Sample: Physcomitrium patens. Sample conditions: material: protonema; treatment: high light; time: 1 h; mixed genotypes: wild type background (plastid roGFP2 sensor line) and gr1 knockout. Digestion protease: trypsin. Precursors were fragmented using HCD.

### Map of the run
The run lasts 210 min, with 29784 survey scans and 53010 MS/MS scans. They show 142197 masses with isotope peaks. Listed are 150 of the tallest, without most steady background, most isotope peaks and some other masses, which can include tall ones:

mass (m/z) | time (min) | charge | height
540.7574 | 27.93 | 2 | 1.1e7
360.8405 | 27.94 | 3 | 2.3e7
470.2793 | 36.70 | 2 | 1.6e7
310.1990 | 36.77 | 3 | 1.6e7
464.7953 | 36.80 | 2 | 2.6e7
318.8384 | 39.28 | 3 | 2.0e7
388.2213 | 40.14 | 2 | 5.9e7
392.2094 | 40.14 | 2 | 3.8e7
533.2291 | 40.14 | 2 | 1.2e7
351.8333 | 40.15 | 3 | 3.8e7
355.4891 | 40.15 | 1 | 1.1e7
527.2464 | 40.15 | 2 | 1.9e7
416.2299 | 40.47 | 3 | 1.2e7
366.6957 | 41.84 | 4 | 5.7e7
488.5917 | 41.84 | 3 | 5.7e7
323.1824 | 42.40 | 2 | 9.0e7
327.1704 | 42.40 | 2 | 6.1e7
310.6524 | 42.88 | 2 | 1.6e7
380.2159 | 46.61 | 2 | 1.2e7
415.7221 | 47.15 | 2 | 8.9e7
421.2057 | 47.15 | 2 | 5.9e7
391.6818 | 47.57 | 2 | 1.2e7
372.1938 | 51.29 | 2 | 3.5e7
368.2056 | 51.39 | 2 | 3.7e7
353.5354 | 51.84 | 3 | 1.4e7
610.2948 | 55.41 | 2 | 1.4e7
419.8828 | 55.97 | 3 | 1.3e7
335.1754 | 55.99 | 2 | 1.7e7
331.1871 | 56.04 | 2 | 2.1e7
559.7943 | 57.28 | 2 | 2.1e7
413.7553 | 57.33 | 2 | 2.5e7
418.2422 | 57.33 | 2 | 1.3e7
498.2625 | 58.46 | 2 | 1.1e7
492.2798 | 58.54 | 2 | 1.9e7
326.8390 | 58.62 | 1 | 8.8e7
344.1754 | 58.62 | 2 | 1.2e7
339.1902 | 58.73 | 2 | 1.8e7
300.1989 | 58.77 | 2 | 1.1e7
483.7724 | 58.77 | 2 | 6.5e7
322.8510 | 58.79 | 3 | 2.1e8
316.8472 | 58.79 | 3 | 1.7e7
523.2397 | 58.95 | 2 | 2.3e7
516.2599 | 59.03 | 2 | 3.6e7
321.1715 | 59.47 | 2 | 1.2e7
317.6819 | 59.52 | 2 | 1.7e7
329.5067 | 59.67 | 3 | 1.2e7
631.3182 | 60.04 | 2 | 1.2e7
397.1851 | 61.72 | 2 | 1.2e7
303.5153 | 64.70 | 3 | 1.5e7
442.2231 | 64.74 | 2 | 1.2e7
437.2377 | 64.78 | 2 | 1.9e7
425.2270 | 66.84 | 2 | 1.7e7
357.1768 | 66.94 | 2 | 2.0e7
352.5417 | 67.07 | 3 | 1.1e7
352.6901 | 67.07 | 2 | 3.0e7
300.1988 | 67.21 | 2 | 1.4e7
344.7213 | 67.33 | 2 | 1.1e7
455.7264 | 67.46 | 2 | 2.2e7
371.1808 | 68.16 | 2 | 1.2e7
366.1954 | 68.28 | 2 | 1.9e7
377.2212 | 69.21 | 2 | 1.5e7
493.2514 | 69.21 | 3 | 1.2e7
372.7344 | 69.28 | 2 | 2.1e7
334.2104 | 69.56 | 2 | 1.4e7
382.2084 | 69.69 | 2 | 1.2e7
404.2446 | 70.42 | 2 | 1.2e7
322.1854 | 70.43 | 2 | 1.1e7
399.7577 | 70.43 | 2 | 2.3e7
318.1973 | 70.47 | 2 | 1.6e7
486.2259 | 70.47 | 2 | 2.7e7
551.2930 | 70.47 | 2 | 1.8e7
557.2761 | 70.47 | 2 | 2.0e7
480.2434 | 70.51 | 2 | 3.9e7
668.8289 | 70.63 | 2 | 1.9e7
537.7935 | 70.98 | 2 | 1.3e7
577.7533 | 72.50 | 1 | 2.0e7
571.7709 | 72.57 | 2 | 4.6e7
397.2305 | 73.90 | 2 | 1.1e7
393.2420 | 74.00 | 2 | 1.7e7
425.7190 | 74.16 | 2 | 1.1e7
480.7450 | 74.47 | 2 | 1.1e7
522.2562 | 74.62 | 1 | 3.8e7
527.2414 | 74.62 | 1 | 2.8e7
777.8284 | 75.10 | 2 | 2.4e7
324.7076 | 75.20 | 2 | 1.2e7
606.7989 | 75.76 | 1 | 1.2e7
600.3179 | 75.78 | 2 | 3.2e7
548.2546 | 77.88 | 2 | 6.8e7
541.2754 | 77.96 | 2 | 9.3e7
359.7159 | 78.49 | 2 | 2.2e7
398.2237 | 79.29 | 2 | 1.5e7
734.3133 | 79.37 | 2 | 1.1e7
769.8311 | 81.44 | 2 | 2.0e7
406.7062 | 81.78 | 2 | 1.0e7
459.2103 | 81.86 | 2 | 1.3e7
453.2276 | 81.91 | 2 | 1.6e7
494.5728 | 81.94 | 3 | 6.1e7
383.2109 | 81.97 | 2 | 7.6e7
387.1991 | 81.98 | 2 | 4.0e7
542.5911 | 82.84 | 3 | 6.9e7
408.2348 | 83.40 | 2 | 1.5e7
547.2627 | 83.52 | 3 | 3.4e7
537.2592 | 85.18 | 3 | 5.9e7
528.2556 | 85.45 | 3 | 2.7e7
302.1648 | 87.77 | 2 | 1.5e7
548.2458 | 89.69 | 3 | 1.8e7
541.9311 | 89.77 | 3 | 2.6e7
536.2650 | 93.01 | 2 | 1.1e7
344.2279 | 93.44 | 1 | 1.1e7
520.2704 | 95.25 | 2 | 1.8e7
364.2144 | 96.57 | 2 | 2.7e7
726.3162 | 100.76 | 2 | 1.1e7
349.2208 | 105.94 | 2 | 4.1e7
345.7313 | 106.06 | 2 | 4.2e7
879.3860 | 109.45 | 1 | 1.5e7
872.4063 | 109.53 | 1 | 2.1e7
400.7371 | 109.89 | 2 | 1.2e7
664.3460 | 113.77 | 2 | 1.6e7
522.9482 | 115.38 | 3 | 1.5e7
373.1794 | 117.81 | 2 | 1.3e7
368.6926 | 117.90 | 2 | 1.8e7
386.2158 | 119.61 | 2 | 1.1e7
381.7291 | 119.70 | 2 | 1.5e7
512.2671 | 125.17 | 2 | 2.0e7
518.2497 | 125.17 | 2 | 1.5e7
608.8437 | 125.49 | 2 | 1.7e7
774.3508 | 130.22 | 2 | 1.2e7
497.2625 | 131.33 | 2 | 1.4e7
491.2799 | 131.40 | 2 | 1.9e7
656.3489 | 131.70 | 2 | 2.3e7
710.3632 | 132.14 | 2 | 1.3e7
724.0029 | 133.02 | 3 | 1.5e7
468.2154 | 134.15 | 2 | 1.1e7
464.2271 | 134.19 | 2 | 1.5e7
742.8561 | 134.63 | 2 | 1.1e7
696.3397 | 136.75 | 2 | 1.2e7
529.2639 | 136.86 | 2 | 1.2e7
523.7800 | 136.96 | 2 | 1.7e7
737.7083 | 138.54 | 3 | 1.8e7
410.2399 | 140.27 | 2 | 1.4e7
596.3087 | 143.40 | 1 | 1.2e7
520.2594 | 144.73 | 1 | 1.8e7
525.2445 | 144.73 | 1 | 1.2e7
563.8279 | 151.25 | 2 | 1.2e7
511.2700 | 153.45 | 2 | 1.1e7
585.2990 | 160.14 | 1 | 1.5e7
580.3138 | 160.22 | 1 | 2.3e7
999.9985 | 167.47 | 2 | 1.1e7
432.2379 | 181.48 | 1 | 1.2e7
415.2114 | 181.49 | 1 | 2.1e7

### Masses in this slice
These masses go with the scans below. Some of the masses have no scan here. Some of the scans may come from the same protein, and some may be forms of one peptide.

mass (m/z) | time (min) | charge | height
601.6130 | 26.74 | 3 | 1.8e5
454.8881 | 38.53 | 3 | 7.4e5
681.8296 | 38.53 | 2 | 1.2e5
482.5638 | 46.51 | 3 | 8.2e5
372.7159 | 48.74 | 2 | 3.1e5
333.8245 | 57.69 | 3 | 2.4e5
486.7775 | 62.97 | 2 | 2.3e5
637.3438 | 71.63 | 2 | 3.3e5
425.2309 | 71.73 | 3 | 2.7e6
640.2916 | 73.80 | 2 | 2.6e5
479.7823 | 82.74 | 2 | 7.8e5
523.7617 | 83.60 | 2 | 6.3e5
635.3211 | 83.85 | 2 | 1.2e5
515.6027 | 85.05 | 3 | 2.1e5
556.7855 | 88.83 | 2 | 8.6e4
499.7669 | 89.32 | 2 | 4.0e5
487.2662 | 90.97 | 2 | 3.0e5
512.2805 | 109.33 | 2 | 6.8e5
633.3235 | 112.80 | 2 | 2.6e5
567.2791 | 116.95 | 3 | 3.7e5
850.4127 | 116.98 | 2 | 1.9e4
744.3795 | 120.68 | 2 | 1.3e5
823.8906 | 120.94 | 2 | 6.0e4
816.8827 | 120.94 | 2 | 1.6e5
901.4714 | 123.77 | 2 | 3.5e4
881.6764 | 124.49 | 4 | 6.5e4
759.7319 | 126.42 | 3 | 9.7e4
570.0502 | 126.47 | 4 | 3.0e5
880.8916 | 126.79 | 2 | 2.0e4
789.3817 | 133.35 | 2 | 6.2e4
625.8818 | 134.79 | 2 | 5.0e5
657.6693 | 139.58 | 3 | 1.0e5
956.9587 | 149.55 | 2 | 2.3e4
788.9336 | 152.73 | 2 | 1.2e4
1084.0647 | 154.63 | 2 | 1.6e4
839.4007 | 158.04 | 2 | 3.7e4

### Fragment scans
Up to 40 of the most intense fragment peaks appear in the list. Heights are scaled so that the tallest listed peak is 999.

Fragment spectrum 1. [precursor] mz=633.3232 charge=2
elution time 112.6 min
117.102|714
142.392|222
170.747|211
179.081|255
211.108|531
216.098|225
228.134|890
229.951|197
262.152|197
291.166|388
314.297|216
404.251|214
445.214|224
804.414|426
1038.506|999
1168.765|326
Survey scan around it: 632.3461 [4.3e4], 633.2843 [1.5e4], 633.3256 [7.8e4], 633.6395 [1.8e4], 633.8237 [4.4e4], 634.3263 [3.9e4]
Peaks accounted for: y3 = 291.17, y4 = 404.25, y8 = 804.41, y10 = 1038.51, b2 = 228.13, b2-NH3 = 211.11, internal QS = 216.10
Matches:
1. VQSFADDVISGK - highly likely

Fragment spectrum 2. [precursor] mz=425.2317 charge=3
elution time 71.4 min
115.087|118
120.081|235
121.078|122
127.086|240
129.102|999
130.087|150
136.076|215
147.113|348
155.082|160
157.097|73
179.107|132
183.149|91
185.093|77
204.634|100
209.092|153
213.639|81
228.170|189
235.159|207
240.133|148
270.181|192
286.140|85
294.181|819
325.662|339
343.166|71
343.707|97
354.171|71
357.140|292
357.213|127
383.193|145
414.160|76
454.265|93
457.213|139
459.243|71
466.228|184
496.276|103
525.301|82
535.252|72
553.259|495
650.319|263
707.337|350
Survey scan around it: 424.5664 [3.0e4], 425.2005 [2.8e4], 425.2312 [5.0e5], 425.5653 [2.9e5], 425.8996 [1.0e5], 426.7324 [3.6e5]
Peaks accounted for: y1 = 147.11, y2 = 294.18, y4 = 466.23, y5 = 553.26, y6 = 650.32, y6²⁺ = 325.66, y7 = 707.34, y7²⁺ = 354.17, y9²⁺ = 459.24, b2 = 228.17, b3 = 357.21, b3²⁺ = 179.11, b4 = 454.27, y1-H2O = 129.10, y1-NH3 = 130.09, y5-H2O = 535.25, internal GP-CO = 127.09, internal GP = 155.08, internal PS-CO = 157.10, internal PS = 185.09, internal PSGD = 357.14, imm(F) = 120.08
Matches:
1. VKEPLGPSGDFK - almost certain

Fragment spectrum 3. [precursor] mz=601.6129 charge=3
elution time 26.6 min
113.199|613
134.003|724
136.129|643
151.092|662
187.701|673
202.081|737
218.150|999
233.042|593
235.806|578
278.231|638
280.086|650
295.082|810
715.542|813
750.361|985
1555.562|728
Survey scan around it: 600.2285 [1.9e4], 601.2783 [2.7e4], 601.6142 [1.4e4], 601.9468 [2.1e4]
Peaks accounted for: y2 = 218.15, y13²⁺ = 750.36, b2 = 202.08
Matches:
1. SNTGDEEKDHIKDDAK at M+1 - about even

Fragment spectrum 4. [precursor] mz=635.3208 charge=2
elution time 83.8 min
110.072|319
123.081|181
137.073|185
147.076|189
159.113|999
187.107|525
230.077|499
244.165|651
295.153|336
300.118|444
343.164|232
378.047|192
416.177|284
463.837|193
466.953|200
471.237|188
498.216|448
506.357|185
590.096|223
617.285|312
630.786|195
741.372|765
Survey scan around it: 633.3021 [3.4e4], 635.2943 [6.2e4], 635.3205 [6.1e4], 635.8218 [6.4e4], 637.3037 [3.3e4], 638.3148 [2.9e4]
Peaks accounted for: y2 = 244.17, y7 = 741.37, b2 = 187.11, b4 = 416.18, a2 = 159.11, internal ND = 230.08, internal PSD = 300.12, internal PTPSD = 498.22
Matches:
1. SVNDLPTPSDPK - highly likely

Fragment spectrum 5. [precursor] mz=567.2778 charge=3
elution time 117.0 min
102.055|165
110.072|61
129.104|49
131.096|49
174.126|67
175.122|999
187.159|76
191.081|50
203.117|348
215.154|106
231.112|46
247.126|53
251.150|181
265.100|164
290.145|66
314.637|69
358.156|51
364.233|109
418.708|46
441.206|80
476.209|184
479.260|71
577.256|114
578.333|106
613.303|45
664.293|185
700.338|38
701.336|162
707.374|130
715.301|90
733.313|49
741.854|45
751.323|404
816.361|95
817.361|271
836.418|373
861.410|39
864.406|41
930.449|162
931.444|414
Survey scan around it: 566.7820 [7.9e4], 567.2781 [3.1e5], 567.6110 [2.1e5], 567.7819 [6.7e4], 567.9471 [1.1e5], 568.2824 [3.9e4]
Peaks accounted for: y1 = 175.12, y2 = 290.15, y4 = 476.21, y5 = 577.26, y6 = 664.29, y7 = 751.32, y8 = 864.41, b2 = 251.15, b3 = 364.23, b4 = 479.26, b5 = 578.33, b6 = 707.37, b7 = 836.42, b7²⁺ = 418.71, y7-H2O = 733.31, imm(E) = 102.06, imm(H) = 110.07
Matches:
1. LHIDVEEISSTGEDR - almost certain

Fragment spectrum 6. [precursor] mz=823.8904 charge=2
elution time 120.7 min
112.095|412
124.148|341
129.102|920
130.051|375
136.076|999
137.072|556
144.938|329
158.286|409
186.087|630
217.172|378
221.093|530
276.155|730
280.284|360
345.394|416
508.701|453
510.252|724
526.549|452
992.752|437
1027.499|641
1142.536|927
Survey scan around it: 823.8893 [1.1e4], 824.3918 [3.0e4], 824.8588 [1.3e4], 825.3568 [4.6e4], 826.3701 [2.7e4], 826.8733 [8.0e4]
Peaks accounted for: y2 = 276.16, y4 = 510.25, y9 = 1027.50, y10 = 1142.54, b2 = 221.09, y1-H2O = 130.05, internal AN = 186.09, imm(Y) = 136.08
Matches:
1. YGANVDGYSPIYAKE - highly likely

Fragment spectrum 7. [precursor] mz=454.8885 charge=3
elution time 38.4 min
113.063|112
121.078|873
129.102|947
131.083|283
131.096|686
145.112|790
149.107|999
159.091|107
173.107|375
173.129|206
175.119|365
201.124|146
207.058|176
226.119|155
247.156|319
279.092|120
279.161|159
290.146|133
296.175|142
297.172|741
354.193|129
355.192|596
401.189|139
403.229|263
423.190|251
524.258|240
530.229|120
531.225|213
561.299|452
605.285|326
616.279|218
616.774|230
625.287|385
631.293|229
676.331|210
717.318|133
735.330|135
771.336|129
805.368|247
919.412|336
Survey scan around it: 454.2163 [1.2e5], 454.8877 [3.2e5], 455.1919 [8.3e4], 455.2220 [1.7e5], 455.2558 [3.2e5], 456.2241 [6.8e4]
Peaks accounted for: y1 = 175.12, y2 = 290.15, y3 = 403.23, y5 = 561.30, y6 = 676.33, y7 = 805.37, y8 = 919.41, y9²⁺ = 524.26, y11²⁺ = 625.29, b2 = 201.12, y11-H2O²⁺ = 616.28, y11-NH3²⁺ = 616.77, a2 = 173.13
Matches:
1. LSDKNEDGTLDR - almost certain

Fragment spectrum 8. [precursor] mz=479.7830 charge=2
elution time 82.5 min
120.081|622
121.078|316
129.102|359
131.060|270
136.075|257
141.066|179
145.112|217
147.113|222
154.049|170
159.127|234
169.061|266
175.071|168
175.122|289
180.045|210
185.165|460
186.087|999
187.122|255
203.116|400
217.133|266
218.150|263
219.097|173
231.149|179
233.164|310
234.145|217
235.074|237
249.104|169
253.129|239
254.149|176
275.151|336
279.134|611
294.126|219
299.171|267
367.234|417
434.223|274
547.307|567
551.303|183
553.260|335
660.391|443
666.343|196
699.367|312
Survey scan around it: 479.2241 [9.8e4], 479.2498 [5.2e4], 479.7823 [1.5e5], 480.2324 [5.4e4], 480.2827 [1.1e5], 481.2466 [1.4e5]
Peaks accounted for: y1 = 147.11, y2 = 218.15, y4 = 434.22, y5 = 547.31, y6 = 660.39, b2 = 186.09, b3 = 299.17, y1-H2O = 129.10, b2-NH3 = 169.06
Matches:
1. ANLIISEAK - almost certain

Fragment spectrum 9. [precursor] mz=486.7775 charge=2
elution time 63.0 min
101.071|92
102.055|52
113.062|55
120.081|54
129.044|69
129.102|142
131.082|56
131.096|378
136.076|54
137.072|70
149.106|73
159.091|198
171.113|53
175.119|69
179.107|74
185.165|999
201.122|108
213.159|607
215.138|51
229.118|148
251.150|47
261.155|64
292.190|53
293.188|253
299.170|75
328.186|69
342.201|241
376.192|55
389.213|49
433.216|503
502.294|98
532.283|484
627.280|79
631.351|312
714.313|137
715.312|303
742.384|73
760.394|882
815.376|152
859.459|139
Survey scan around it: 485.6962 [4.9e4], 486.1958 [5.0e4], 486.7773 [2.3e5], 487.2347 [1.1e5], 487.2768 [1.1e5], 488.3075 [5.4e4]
Peaks accounted for: y1 = 175.12, y4 = 376.19, y5 = 433.22, y6 = 532.28, y7 = 631.35, y8 = 760.39, y9 = 859.46, b2 = 213.16, b3 = 342.20, y8-H2O = 742.38, a2 = 185.17, internal VE-CO = 201.12, internal VE = 229.12, internal VEV = 328.19, imm(E) = 102.06
Matches:
1. IVEVVGGSGR - almost certain

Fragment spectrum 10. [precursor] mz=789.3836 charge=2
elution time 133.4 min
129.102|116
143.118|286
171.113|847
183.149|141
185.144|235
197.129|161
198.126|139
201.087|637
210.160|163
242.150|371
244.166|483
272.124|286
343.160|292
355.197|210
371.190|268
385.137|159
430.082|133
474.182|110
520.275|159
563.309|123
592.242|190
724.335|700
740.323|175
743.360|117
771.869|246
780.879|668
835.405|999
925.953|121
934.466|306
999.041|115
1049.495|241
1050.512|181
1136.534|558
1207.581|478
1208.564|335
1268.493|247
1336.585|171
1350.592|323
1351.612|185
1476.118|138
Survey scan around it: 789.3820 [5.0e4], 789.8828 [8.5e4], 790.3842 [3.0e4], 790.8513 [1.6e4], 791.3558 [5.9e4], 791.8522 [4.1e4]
Peaks accounted for: y2 = 244.17, y4 = 520.28, y7 = 835.41, y8 = 934.47, y9 = 1049.50, y10 = 1136.53, y11 = 1207.58, y12 = 1336.59, b2 = 171.11, b3 = 242.15, b4 = 371.19, b8 = 743.36, y1-H2O = 129.10, y3-H2O = 355.20, a2 = 143.12, prec-NH3²⁺ = 780.88, internal VP = 197.13, internal AE = 201.09, internal AAE = 272.12, internal AAEA = 343.16, internal PSMFE = 592.24
Matches:
1. VAAEASDVPSMFEPK - almost certain

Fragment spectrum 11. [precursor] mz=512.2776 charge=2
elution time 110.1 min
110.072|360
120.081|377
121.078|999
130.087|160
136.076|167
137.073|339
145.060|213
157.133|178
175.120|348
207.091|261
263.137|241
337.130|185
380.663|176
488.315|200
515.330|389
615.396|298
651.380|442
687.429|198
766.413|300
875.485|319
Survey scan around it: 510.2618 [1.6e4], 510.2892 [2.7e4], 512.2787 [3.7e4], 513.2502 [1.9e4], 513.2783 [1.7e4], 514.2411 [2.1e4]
Peaks accounted for: y1 = 175.12, y4 = 488.32, y5 = 651.38, y6 = 766.41, b2 = 145.06, imm(Y) = 136.08
Matches:
1. SGLDYTIVR - almost certain

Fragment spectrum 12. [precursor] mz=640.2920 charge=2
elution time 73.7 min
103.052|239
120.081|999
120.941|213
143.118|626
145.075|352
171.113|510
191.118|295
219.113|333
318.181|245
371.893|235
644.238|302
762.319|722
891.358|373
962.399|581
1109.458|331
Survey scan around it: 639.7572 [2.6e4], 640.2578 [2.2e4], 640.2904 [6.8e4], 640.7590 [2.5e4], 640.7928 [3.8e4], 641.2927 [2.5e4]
Peaks accounted for: y7 = 762.32, y8 = 891.36, y9 = 962.40, y10 = 1109.46, b2 = 171.11, b3 = 318.18, a2 = 143.12, internal FA-CO = 191.12, internal FA = 219.11, imm(F) = 120.08
Matches:
1. AVFAEGDC(+57.02)GTPR - highly likely

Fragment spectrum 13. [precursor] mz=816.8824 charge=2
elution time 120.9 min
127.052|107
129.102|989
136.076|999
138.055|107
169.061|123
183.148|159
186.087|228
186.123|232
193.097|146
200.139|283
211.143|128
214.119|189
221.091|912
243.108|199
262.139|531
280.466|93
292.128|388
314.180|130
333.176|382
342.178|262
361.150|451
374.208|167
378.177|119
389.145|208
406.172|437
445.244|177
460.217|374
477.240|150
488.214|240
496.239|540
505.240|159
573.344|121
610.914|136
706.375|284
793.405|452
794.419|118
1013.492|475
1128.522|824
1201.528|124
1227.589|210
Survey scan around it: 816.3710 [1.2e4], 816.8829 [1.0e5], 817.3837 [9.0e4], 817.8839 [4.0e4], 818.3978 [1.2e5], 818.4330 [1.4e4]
Peaks accounted for: y2 = 262.14, y3 = 333.18, y4 = 496.24, y6 = 706.38, y7 = 793.41, y9 = 1013.49, y10 = 1128.52, y11 = 1227.59, b2 = 221.09, b3 = 292.13, b4 = 406.17, b5 = 505.24, b4-NH3 = 389.15, b5-NH3 = 488.21, a2 = 193.10, a4 = 378.18, internal PI-CO = 183.15, internal AN = 186.09, internal NV-CO = 186.12, internal AK = 200.14, internal PI = 211.14, internal NV = 214.12, internal GAN = 243.11, internal GANV = 342.18, internal PIY = 374.21, internal PIYA = 445.24, imm(Y) = 136.08
Matches:
1. YGANVDGYSPIYAKD - almost certain

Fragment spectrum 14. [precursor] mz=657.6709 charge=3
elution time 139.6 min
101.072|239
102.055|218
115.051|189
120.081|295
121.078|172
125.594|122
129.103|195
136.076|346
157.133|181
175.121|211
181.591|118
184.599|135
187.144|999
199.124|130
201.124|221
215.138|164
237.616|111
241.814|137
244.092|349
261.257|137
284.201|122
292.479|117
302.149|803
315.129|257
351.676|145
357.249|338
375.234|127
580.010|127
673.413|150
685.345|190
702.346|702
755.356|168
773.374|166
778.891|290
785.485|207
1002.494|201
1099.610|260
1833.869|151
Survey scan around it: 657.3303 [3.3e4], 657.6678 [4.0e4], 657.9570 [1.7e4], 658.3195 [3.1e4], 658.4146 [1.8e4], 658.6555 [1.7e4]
Peaks accounted for: y1 = 175.12, y3 = 375.23, y6 = 702.35, y6²⁺ = 351.68, y14²⁺ = 778.89, b2 = 115.05, b3 = 244.09, b4 = 315.13, imm(Q) = 101.07, imm(E) = 102.06
Matches:
1. GGEAVADQIKDALPDDLSR at M+1 - highly likely

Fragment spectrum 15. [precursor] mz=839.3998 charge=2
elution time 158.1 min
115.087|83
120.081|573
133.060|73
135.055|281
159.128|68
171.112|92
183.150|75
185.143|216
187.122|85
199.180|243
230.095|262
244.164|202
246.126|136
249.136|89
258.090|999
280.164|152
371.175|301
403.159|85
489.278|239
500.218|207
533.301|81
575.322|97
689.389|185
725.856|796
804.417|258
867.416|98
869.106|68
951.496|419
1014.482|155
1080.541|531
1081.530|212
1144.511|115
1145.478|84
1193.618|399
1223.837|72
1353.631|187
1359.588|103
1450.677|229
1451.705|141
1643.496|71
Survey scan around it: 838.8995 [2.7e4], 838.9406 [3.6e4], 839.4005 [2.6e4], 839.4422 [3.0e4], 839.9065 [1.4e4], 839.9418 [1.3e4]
Peaks accounted for: y2 = 244.16, y5 = 575.32, y7 = 867.42, y8 = 1014.48, y11 = 1359.59, b2 = 171.11, imm(F) = 120.08
Matches:
1. IGFTDEFYEAM(+15.99)LPK at M+1 - highly likely

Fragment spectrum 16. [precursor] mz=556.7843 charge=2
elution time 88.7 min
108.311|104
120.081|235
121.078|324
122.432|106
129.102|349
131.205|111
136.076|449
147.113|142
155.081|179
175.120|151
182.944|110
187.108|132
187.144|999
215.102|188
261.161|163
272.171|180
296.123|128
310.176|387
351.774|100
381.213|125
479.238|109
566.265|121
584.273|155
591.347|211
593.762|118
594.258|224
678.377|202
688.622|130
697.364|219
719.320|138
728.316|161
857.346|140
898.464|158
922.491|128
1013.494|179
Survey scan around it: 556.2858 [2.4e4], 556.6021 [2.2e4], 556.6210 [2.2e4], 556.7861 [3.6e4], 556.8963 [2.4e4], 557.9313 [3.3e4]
Peaks accounted for: y1 = 147.11, y3 = 381.21, y5 = 591.35, y6 = 678.38, y8 = 898.46, y9 = 1013.49, b2 = 215.10, y1-H2O = 129.10, a2 = 187.11, imm(Y) = 136.08
Matches:
1. VDGYSPIYAK - almost certain

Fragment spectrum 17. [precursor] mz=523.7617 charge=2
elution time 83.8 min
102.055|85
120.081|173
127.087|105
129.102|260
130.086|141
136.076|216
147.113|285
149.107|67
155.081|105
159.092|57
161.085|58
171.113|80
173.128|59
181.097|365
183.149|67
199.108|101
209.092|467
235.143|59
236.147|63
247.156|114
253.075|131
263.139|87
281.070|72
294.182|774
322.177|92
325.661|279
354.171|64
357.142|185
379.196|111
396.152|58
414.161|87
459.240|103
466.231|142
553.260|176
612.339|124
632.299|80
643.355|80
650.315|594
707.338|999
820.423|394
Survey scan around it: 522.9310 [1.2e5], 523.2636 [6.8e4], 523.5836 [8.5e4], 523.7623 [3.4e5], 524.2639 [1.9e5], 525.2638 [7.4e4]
Compared with scan 2, the neutral mass is about 227.16 Da lighter. Shared peaks include scan 2's y2, y4, y5, y6, y6²⁺, y7, y7²⁺ and y9²⁺.
Peaks accounted for: y1 = 147.11, y2 = 294.18, y4 = 466.23, y5 = 553.26, y6 = 650.32, y6²⁺ = 325.66, y7 = 707.34, y7²⁺ = 354.17, y8 = 820.42, y9²⁺ = 459.24, y1-H2O = 129.10, y1-NH3 = 130.09, y6-H2O = 632.30, b2-H2O = 209.09, b3-H2O = 322.18, b4-H2O = 379.20, a1 = 102.06, a2 = 199.11, internal GP-CO = 127.09, internal GP = 155.08, internal LG = 171.11, internal PSGD = 357.14, imm(F) = 120.08
Matches:
1. EPLGPSGDFK - almost certain

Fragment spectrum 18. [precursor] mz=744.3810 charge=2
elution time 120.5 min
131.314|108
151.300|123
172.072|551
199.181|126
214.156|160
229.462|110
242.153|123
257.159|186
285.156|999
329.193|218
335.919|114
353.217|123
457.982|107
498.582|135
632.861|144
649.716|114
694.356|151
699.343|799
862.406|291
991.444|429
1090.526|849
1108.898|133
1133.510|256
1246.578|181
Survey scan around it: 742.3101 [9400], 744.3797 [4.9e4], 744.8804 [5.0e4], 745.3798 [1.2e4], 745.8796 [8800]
Peaks accounted for: y3 = 329.19, y7 = 699.34, y8 = 862.41, y9 = 991.44, y10 = 1090.53, b2 = 172.07, b3 = 285.16, a3 = 257.16
Matches:
1. GNLIVEYPGSEPGR - almost certain

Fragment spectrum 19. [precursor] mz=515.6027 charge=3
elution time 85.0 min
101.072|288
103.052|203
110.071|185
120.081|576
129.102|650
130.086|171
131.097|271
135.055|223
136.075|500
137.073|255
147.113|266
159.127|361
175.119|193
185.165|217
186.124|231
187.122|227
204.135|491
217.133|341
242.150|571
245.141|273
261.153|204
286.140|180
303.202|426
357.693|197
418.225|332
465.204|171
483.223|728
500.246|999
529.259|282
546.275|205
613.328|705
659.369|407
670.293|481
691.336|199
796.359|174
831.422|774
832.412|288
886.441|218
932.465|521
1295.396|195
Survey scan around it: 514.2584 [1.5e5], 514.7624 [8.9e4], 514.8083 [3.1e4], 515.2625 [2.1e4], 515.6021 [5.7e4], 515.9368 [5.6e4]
Peaks accounted for: y1 = 147.11, y2 = 204.14, y3 = 303.20, y4 = 418.23, y6 = 659.37, y8 = 831.42, y9 = 932.47, b5 = 500.25, b6 = 613.33, b7²⁺ = 357.69, y1-H2O = 129.10, y1-NH3 = 130.09, y2-H2O = 186.12, y5-NH3 = 529.26, b3-H2O²⁺ = 120.08, b5-NH3 = 483.22, b14-NH3²⁺ = 691.34, internal LQ = 242.15, internal GDL = 286.14, imm(Q) = 101.07
Matches:
1. KAGENITGDLQDVGK - almost certain

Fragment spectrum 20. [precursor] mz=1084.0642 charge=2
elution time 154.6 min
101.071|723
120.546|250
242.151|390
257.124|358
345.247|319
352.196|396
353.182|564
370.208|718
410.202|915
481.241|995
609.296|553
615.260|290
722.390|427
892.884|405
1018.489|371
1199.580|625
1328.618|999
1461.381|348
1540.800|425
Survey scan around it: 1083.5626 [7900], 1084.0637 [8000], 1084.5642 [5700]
Peaks accounted for: y3 = 345.25, y10 = 1199.58, y11 = 1328.62, y13 = 1540.80, b2 = 242.15, b3 = 370.21, b3-H2O = 352.20, b3-NH3 = 353.18, b4-NH3 = 410.20, b5-NH3 = 481.24, b6-NH3 = 609.30, b7-NH3 = 722.39, a1 = 101.07, internal QGA = 257.12
Matches:
1. QLQGAQLVEGDIYNYEVVK at M+1 - highly likely

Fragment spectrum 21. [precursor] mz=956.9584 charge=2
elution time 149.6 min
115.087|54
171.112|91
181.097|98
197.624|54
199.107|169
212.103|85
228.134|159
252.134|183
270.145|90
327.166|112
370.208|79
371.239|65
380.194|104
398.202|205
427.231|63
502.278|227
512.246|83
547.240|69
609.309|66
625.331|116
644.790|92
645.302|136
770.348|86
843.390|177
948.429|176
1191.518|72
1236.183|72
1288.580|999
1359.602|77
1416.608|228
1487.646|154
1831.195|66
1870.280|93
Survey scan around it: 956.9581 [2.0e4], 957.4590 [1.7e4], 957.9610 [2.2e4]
Peaks accounted for: y3 = 371.24, y4 = 502.28, y8 = 948.43, y10 = 1191.52, y11 = 1288.58, y11²⁺ = 644.79, y12 = 1359.60, y16²⁺ = 843.39, b2 = 228.13, b7 = 625.33, internal PT-CO = 171.11, internal PT-H2O = 181.10, internal PT = 199.11, internal NP = 212.10, internal PTA-H2O = 252.13, internal PTA = 270.15, internal PTAG = 327.17, internal PTAGA = 398.20
Matches:
1. INPTAGAPGWAMEDMPVR - highly likely

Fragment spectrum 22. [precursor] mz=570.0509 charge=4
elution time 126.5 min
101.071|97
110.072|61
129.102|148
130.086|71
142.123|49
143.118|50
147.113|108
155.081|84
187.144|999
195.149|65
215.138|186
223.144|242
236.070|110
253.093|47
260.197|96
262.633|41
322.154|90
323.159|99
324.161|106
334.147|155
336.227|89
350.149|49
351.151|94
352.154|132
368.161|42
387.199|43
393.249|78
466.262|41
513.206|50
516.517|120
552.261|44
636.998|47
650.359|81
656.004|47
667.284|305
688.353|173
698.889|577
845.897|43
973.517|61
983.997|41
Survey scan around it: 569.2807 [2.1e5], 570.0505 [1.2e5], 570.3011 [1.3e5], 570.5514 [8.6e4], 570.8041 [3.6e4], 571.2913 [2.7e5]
Peaks accounted for: y1 = 147.11, y2 = 260.20, y3²⁺ = 187.14, y8 = 973.52, y11²⁺ = 650.36, y12²⁺ = 698.89, y16³⁺ = 637.00, y17³⁺ = 656.00, y18³⁺ = 688.35, y18⁴⁺ = 516.52, b2 = 215.14, b5 = 466.26, y1-H2O = 129.10, y1-NH3 = 130.09, internal PG = 155.08, internal HD = 253.09, internal HDP = 350.15, internal PYHD = 513.21, internal PGPYHD = 667.28, imm(H) = 110.07
Matches:
1. TLPGPYHDPPTKEEVNELLK - almost certain

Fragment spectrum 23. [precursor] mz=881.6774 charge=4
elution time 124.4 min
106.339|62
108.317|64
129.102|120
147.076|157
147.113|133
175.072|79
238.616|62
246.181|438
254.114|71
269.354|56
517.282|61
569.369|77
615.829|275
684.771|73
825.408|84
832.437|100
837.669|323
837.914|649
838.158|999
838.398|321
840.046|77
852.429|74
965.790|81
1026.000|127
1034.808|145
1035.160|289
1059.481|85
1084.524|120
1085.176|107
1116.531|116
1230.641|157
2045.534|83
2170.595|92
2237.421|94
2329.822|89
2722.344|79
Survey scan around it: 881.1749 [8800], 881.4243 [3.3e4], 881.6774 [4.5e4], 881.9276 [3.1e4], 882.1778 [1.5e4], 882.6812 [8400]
Peaks accounted for: y1 = 147.11, y2 = 246.18, y7 = 832.44, y11 = 1230.64, y11²⁺ = 615.83, y19²⁺ = 1026.00, y31³⁺ = 1116.53, b2 = 175.07, y1-H2O = 129.10, b3-H2O = 254.11, a2 = 147.08
Matches:
1. SSPPMQAVVESDDKSTTLDSSEPTTVVKDEDVK at M+2 - about even

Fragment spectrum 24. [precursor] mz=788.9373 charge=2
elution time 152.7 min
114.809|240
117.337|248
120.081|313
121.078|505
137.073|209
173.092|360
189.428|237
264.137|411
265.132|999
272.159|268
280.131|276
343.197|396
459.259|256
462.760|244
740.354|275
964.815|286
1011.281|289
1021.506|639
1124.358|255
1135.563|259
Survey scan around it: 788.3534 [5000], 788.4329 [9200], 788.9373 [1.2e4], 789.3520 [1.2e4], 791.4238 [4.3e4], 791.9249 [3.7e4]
Peaks accounted for: y4 = 459.26, y10 = 1021.51, b3 = 272.16, b4 = 343.20, imm(F) = 120.08
Matches:
1. AVTAVIGPFGGFPTNK at M+1 - more likely than not

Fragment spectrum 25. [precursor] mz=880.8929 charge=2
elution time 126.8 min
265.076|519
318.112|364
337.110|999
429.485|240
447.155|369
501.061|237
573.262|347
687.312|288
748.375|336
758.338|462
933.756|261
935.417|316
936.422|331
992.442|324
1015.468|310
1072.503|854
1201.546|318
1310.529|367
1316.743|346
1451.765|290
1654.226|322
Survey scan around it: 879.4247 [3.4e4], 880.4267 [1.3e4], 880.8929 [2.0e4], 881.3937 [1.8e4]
Peaks accounted for: y5 = 573.26, y6 = 687.31, y7 = 758.34, y11 = 1072.50, y12 = 1201.55, b3 = 318.11, b4 = 447.16
Matches:
1. DMAELEGGSIANPDEGR - almost certain

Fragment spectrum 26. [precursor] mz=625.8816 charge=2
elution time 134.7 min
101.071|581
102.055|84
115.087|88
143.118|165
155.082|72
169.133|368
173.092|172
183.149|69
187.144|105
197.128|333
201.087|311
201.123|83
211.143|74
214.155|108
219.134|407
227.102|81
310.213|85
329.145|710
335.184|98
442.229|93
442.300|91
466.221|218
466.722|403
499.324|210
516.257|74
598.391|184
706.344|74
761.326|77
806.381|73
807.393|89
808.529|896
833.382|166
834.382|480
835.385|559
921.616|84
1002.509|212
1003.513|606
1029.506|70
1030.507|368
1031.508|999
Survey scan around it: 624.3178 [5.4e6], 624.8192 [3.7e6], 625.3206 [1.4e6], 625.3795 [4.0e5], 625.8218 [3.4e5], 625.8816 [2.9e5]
Peaks accounted for: y4 = 442.30, y5 = 499.32, y6 = 598.39, y8 = 808.53, y9 = 921.62, b2 = 201.09, b3 = 329.15, b4 = 442.23, a2 = 173.09, internal PIV = 310.21, imm(Q) = 101.07, imm(E) = 102.06
Matches:
1. AEQLPIVGPVVK at M+1 - almost certain

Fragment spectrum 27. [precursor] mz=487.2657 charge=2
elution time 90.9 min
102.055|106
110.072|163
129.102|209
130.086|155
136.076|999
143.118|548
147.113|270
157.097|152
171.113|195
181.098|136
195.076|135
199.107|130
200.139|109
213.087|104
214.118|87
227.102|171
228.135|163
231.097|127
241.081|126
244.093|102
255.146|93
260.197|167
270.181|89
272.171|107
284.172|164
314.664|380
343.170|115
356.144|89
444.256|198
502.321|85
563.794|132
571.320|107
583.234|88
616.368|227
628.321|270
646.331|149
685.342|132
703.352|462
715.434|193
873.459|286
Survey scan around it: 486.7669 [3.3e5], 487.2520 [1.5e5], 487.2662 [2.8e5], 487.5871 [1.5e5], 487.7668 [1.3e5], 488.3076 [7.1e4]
Peaks accounted for: y1 = 147.11, y2 = 260.20, y4 = 502.32, y5 = 616.37, y6 = 715.43, y1-H2O = 129.10, y1-NH3 = 130.09, b2-H2O = 241.08, b5-H2O = 583.23, a1 = 102.06, a2 = 231.10
Matches:
1. EEVNELLK - highly likely

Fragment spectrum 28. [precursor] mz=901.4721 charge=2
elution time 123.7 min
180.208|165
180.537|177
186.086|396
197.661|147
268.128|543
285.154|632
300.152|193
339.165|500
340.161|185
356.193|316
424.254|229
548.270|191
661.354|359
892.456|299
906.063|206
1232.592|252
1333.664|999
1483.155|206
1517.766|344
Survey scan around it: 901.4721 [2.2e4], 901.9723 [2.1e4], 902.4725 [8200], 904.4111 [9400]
Peaks accounted for: y5 = 548.27, y6 = 661.35, y11 = 1232.59, y12 = 1333.66, y14 = 1517.77, b2 = 186.09, b3 = 285.15, b4 = 356.19, b3-NH3 = 268.13, b4-NH3 = 339.17, prec-H2O²⁺ = 892.46
Matches:
1. QGVAITQENSLLDNTAK - highly likely

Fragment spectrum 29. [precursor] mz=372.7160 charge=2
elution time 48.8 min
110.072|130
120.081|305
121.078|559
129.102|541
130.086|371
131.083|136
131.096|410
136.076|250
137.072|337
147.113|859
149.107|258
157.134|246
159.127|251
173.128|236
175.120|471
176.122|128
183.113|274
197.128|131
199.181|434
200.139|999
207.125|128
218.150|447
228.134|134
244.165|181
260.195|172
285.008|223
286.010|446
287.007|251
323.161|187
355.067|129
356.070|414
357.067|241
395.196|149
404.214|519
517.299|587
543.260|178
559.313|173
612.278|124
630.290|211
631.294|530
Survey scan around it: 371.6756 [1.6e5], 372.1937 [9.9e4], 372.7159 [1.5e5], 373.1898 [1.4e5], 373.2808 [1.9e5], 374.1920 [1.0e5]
Peaks accounted for: y1 = 147.11, y2 = 218.15, y4 = 404.21, y5 = 517.30, b2 = 228.13, y1-H2O = 129.10, y1-NH3 = 130.09, a2 = 200.14
Matches:
1. NLIGEAK - more likely than not

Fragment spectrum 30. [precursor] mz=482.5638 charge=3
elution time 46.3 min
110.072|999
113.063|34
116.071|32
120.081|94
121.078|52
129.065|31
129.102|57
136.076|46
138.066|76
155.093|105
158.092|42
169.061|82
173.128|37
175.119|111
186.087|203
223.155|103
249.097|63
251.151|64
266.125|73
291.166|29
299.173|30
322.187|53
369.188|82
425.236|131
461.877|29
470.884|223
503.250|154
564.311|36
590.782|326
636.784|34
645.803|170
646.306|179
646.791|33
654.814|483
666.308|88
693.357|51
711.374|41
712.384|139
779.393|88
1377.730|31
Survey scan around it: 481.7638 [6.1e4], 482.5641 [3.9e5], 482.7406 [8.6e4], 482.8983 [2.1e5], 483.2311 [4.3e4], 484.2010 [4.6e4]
Peaks accounted for: y1 = 175.12, y2 = 322.19, y4 = 564.31, y5 = 693.36, y6²⁺ = 425.24, y9²⁺ = 590.78, y10²⁺ = 654.81, b2 = 266.13, y1-NH3 = 158.09, y10-H2O²⁺ = 645.80, y10-NH3²⁺ = 646.31, b2-NH3 = 249.10, imm(H) = 110.07, imm(F) = 120.08
Matches:
1. HQSEDREELFR - almost certain

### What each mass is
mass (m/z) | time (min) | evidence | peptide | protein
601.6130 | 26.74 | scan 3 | SNTGDEEKDHIKDDAK at M+1 (uncertain) | Uncharacterized protein (A0A2K1IYQ9), if the peptide is right
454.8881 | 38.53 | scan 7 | LSDKNEDGTLDR | EF-hand domain-containing protein (A9SEI6)
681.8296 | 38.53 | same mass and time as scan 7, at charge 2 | LSDKNEDGTLDR | EF-hand domain-containing protein (A9SEI6)
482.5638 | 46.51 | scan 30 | HQSEDREELFR | Uncharacterized protein (A0A2K1IYQ9)
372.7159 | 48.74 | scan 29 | NLIGEAK (uncertain) | Acetylornithine deacetylase (A9RKM4), if the peptide is right
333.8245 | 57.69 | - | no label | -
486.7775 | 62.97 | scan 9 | IVEVVGGSGR | NAD(P)-binding domain-containing protein (A0A7I4F661)
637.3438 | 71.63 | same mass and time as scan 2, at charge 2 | VKEPLGPSGDFK | Photosystem II 10 kDa polypeptide, chloroplastic (A9S1D9)
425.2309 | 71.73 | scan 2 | VKEPLGPSGDFK | Photosystem II 10 kDa polypeptide, chloroplastic (A9S1D9)
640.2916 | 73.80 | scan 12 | AVFAEGDC(+57.02)GTPR | Glucose-6-phosphate isomerase (A0A2K1IAL8)
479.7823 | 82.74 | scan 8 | ANLIISEAK | rpl22
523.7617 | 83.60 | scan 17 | EPLGPSGDFK | Photosystem II 10 kDa polypeptide, chloroplastic (A9S1D9)
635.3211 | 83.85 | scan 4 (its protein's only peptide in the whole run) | SVNDLPTPSDPK | Predicted protein (A9U4V5) (rests on one peptide)
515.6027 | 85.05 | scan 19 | KAGENITGDLQDVGK | NAD(P)-binding domain-containing protein (A0A7I4F661)
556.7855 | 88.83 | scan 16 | VDGYSPIYAK | Photosystem II 10 kDa polypeptide, chloroplastic (A9S1D9)
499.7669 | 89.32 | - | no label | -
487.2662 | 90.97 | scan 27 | EEVNELLK | EF-hand domain-containing protein (A9SEI6)
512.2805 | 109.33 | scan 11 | SGLDYTIVR | NAD(P)-binding domain-containing protein (A0A7I4F661)
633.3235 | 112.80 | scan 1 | VQSFADDVISGK | Glucose-6-phosphate isomerase (A0A2K1IAL8)
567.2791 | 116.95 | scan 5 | LHIDVEEISSTGEDR | Uncharacterized protein (A0A2K1IYQ9)
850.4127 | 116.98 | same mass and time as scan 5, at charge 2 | LHIDVEEISSTGEDR | Uncharacterized protein (A0A2K1IYQ9)
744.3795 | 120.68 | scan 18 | GNLIVEYPGSEPGR | Acetylornithine deacetylase (A9RKM4)
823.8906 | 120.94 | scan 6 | YGANVDGYSPIYAKE | a variant or close relative of Photosystem II 10 kDa polypeptide, chloroplastic (A9S1D9)
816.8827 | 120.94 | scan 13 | YGANVDGYSPIYAKD | Photosystem II 10 kDa polypeptide, chloroplastic (A9S1D9)
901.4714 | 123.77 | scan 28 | QGVAITQENSLLDNTAK | Glucose-6-phosphate isomerase (A0A2K1IAL8)
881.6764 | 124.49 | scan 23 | SSPPMQAVVESDDKSTTLDSSEPTTVVKDEDVK at M+2 (uncertain) | Uncharacterized protein (A0A2K1IYQ9), if the peptide is right
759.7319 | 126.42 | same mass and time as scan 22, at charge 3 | TLPGPYHDPPTKEEVNELLK | EF-hand domain-containing protein (A9SEI6)
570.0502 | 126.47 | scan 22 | TLPGPYHDPPTKEEVNELLK | EF-hand domain-containing protein (A9SEI6)
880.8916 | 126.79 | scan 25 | DMAELEGGSIANPDEGR | Glucose-6-phosphate isomerase (A0A2K1IAL8)
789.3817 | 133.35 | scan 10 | VAAEASDVPSMFEPK | Glucose-6-phosphate isomerase (A0A2K1IAL8)
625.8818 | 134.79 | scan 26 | AEQLPIVGPVVK at M+1 | EF-hand domain-containing protein (A9SEI6)
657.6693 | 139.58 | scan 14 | GGEAVADQIKDALPDDLSR at M+1 | NAD(P)-binding domain-containing protein (A0A7I4F661)
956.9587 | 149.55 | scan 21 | INPTAGAPGWAMEDMPVR | Galactose oxidase-like Early set domain-containing protein (A9T6J0)
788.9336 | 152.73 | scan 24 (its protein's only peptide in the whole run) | AVTAVIGPFGGFPTNK at M+1 (uncertain) | Predicted protein (A9U4V5), if the peptide is right (rests on one peptide)
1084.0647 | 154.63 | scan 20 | QLQGAQLVEGDIYNYEVVK at M+1 | NAD(P)-binding domain-containing protein (A0A7I4F661)
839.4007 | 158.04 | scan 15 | IGFTDEFYEAM(+15.99)LPK at M+1 | Glucose-6-phosphate isomerase (A0A2K1IAL8)

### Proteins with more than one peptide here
- Scans 1, 10, 12, 15, 25 and 28: 6 peptides of Glucose-6-phosphate isomerase (LOC112278436, A0A2K1IAL8). These scans cover residues 84-98, 129-142, 149-165, 194-205, 307-323 and 618-629 of its 646 residues.
- Scans 2, 6, 13, 16 and 17: 5 peptides of Photosystem II 10 kDa polypeptide, chloroplastic (LOC112282976, A9S1D9) or of its close relatives.
- Scans 5 and 30: 2 peptides of Uncharacterized protein (LOC112296090, A0A2K1IYQ9). These scans cover residues 330-344 and 361-371 of its 429 residues. Scans 3 and 23 may belong here too.
- Scans 7, 22, 26 and 27: 4 peptides of EF-hand domain-containing protein (LOC112289453, A9SEI6). These scans cover residues 53-84 and 124-135 of its 160 residues.
- Scans 9, 11, 14, 19 and 20: 5 peptides of NAD(P)-binding domain-containing protein (LOC112292593, A0A7I4F661). These scans cover residues 284-298, 307-325, 500-518, 598-606 and 655-664 of its 676 residues.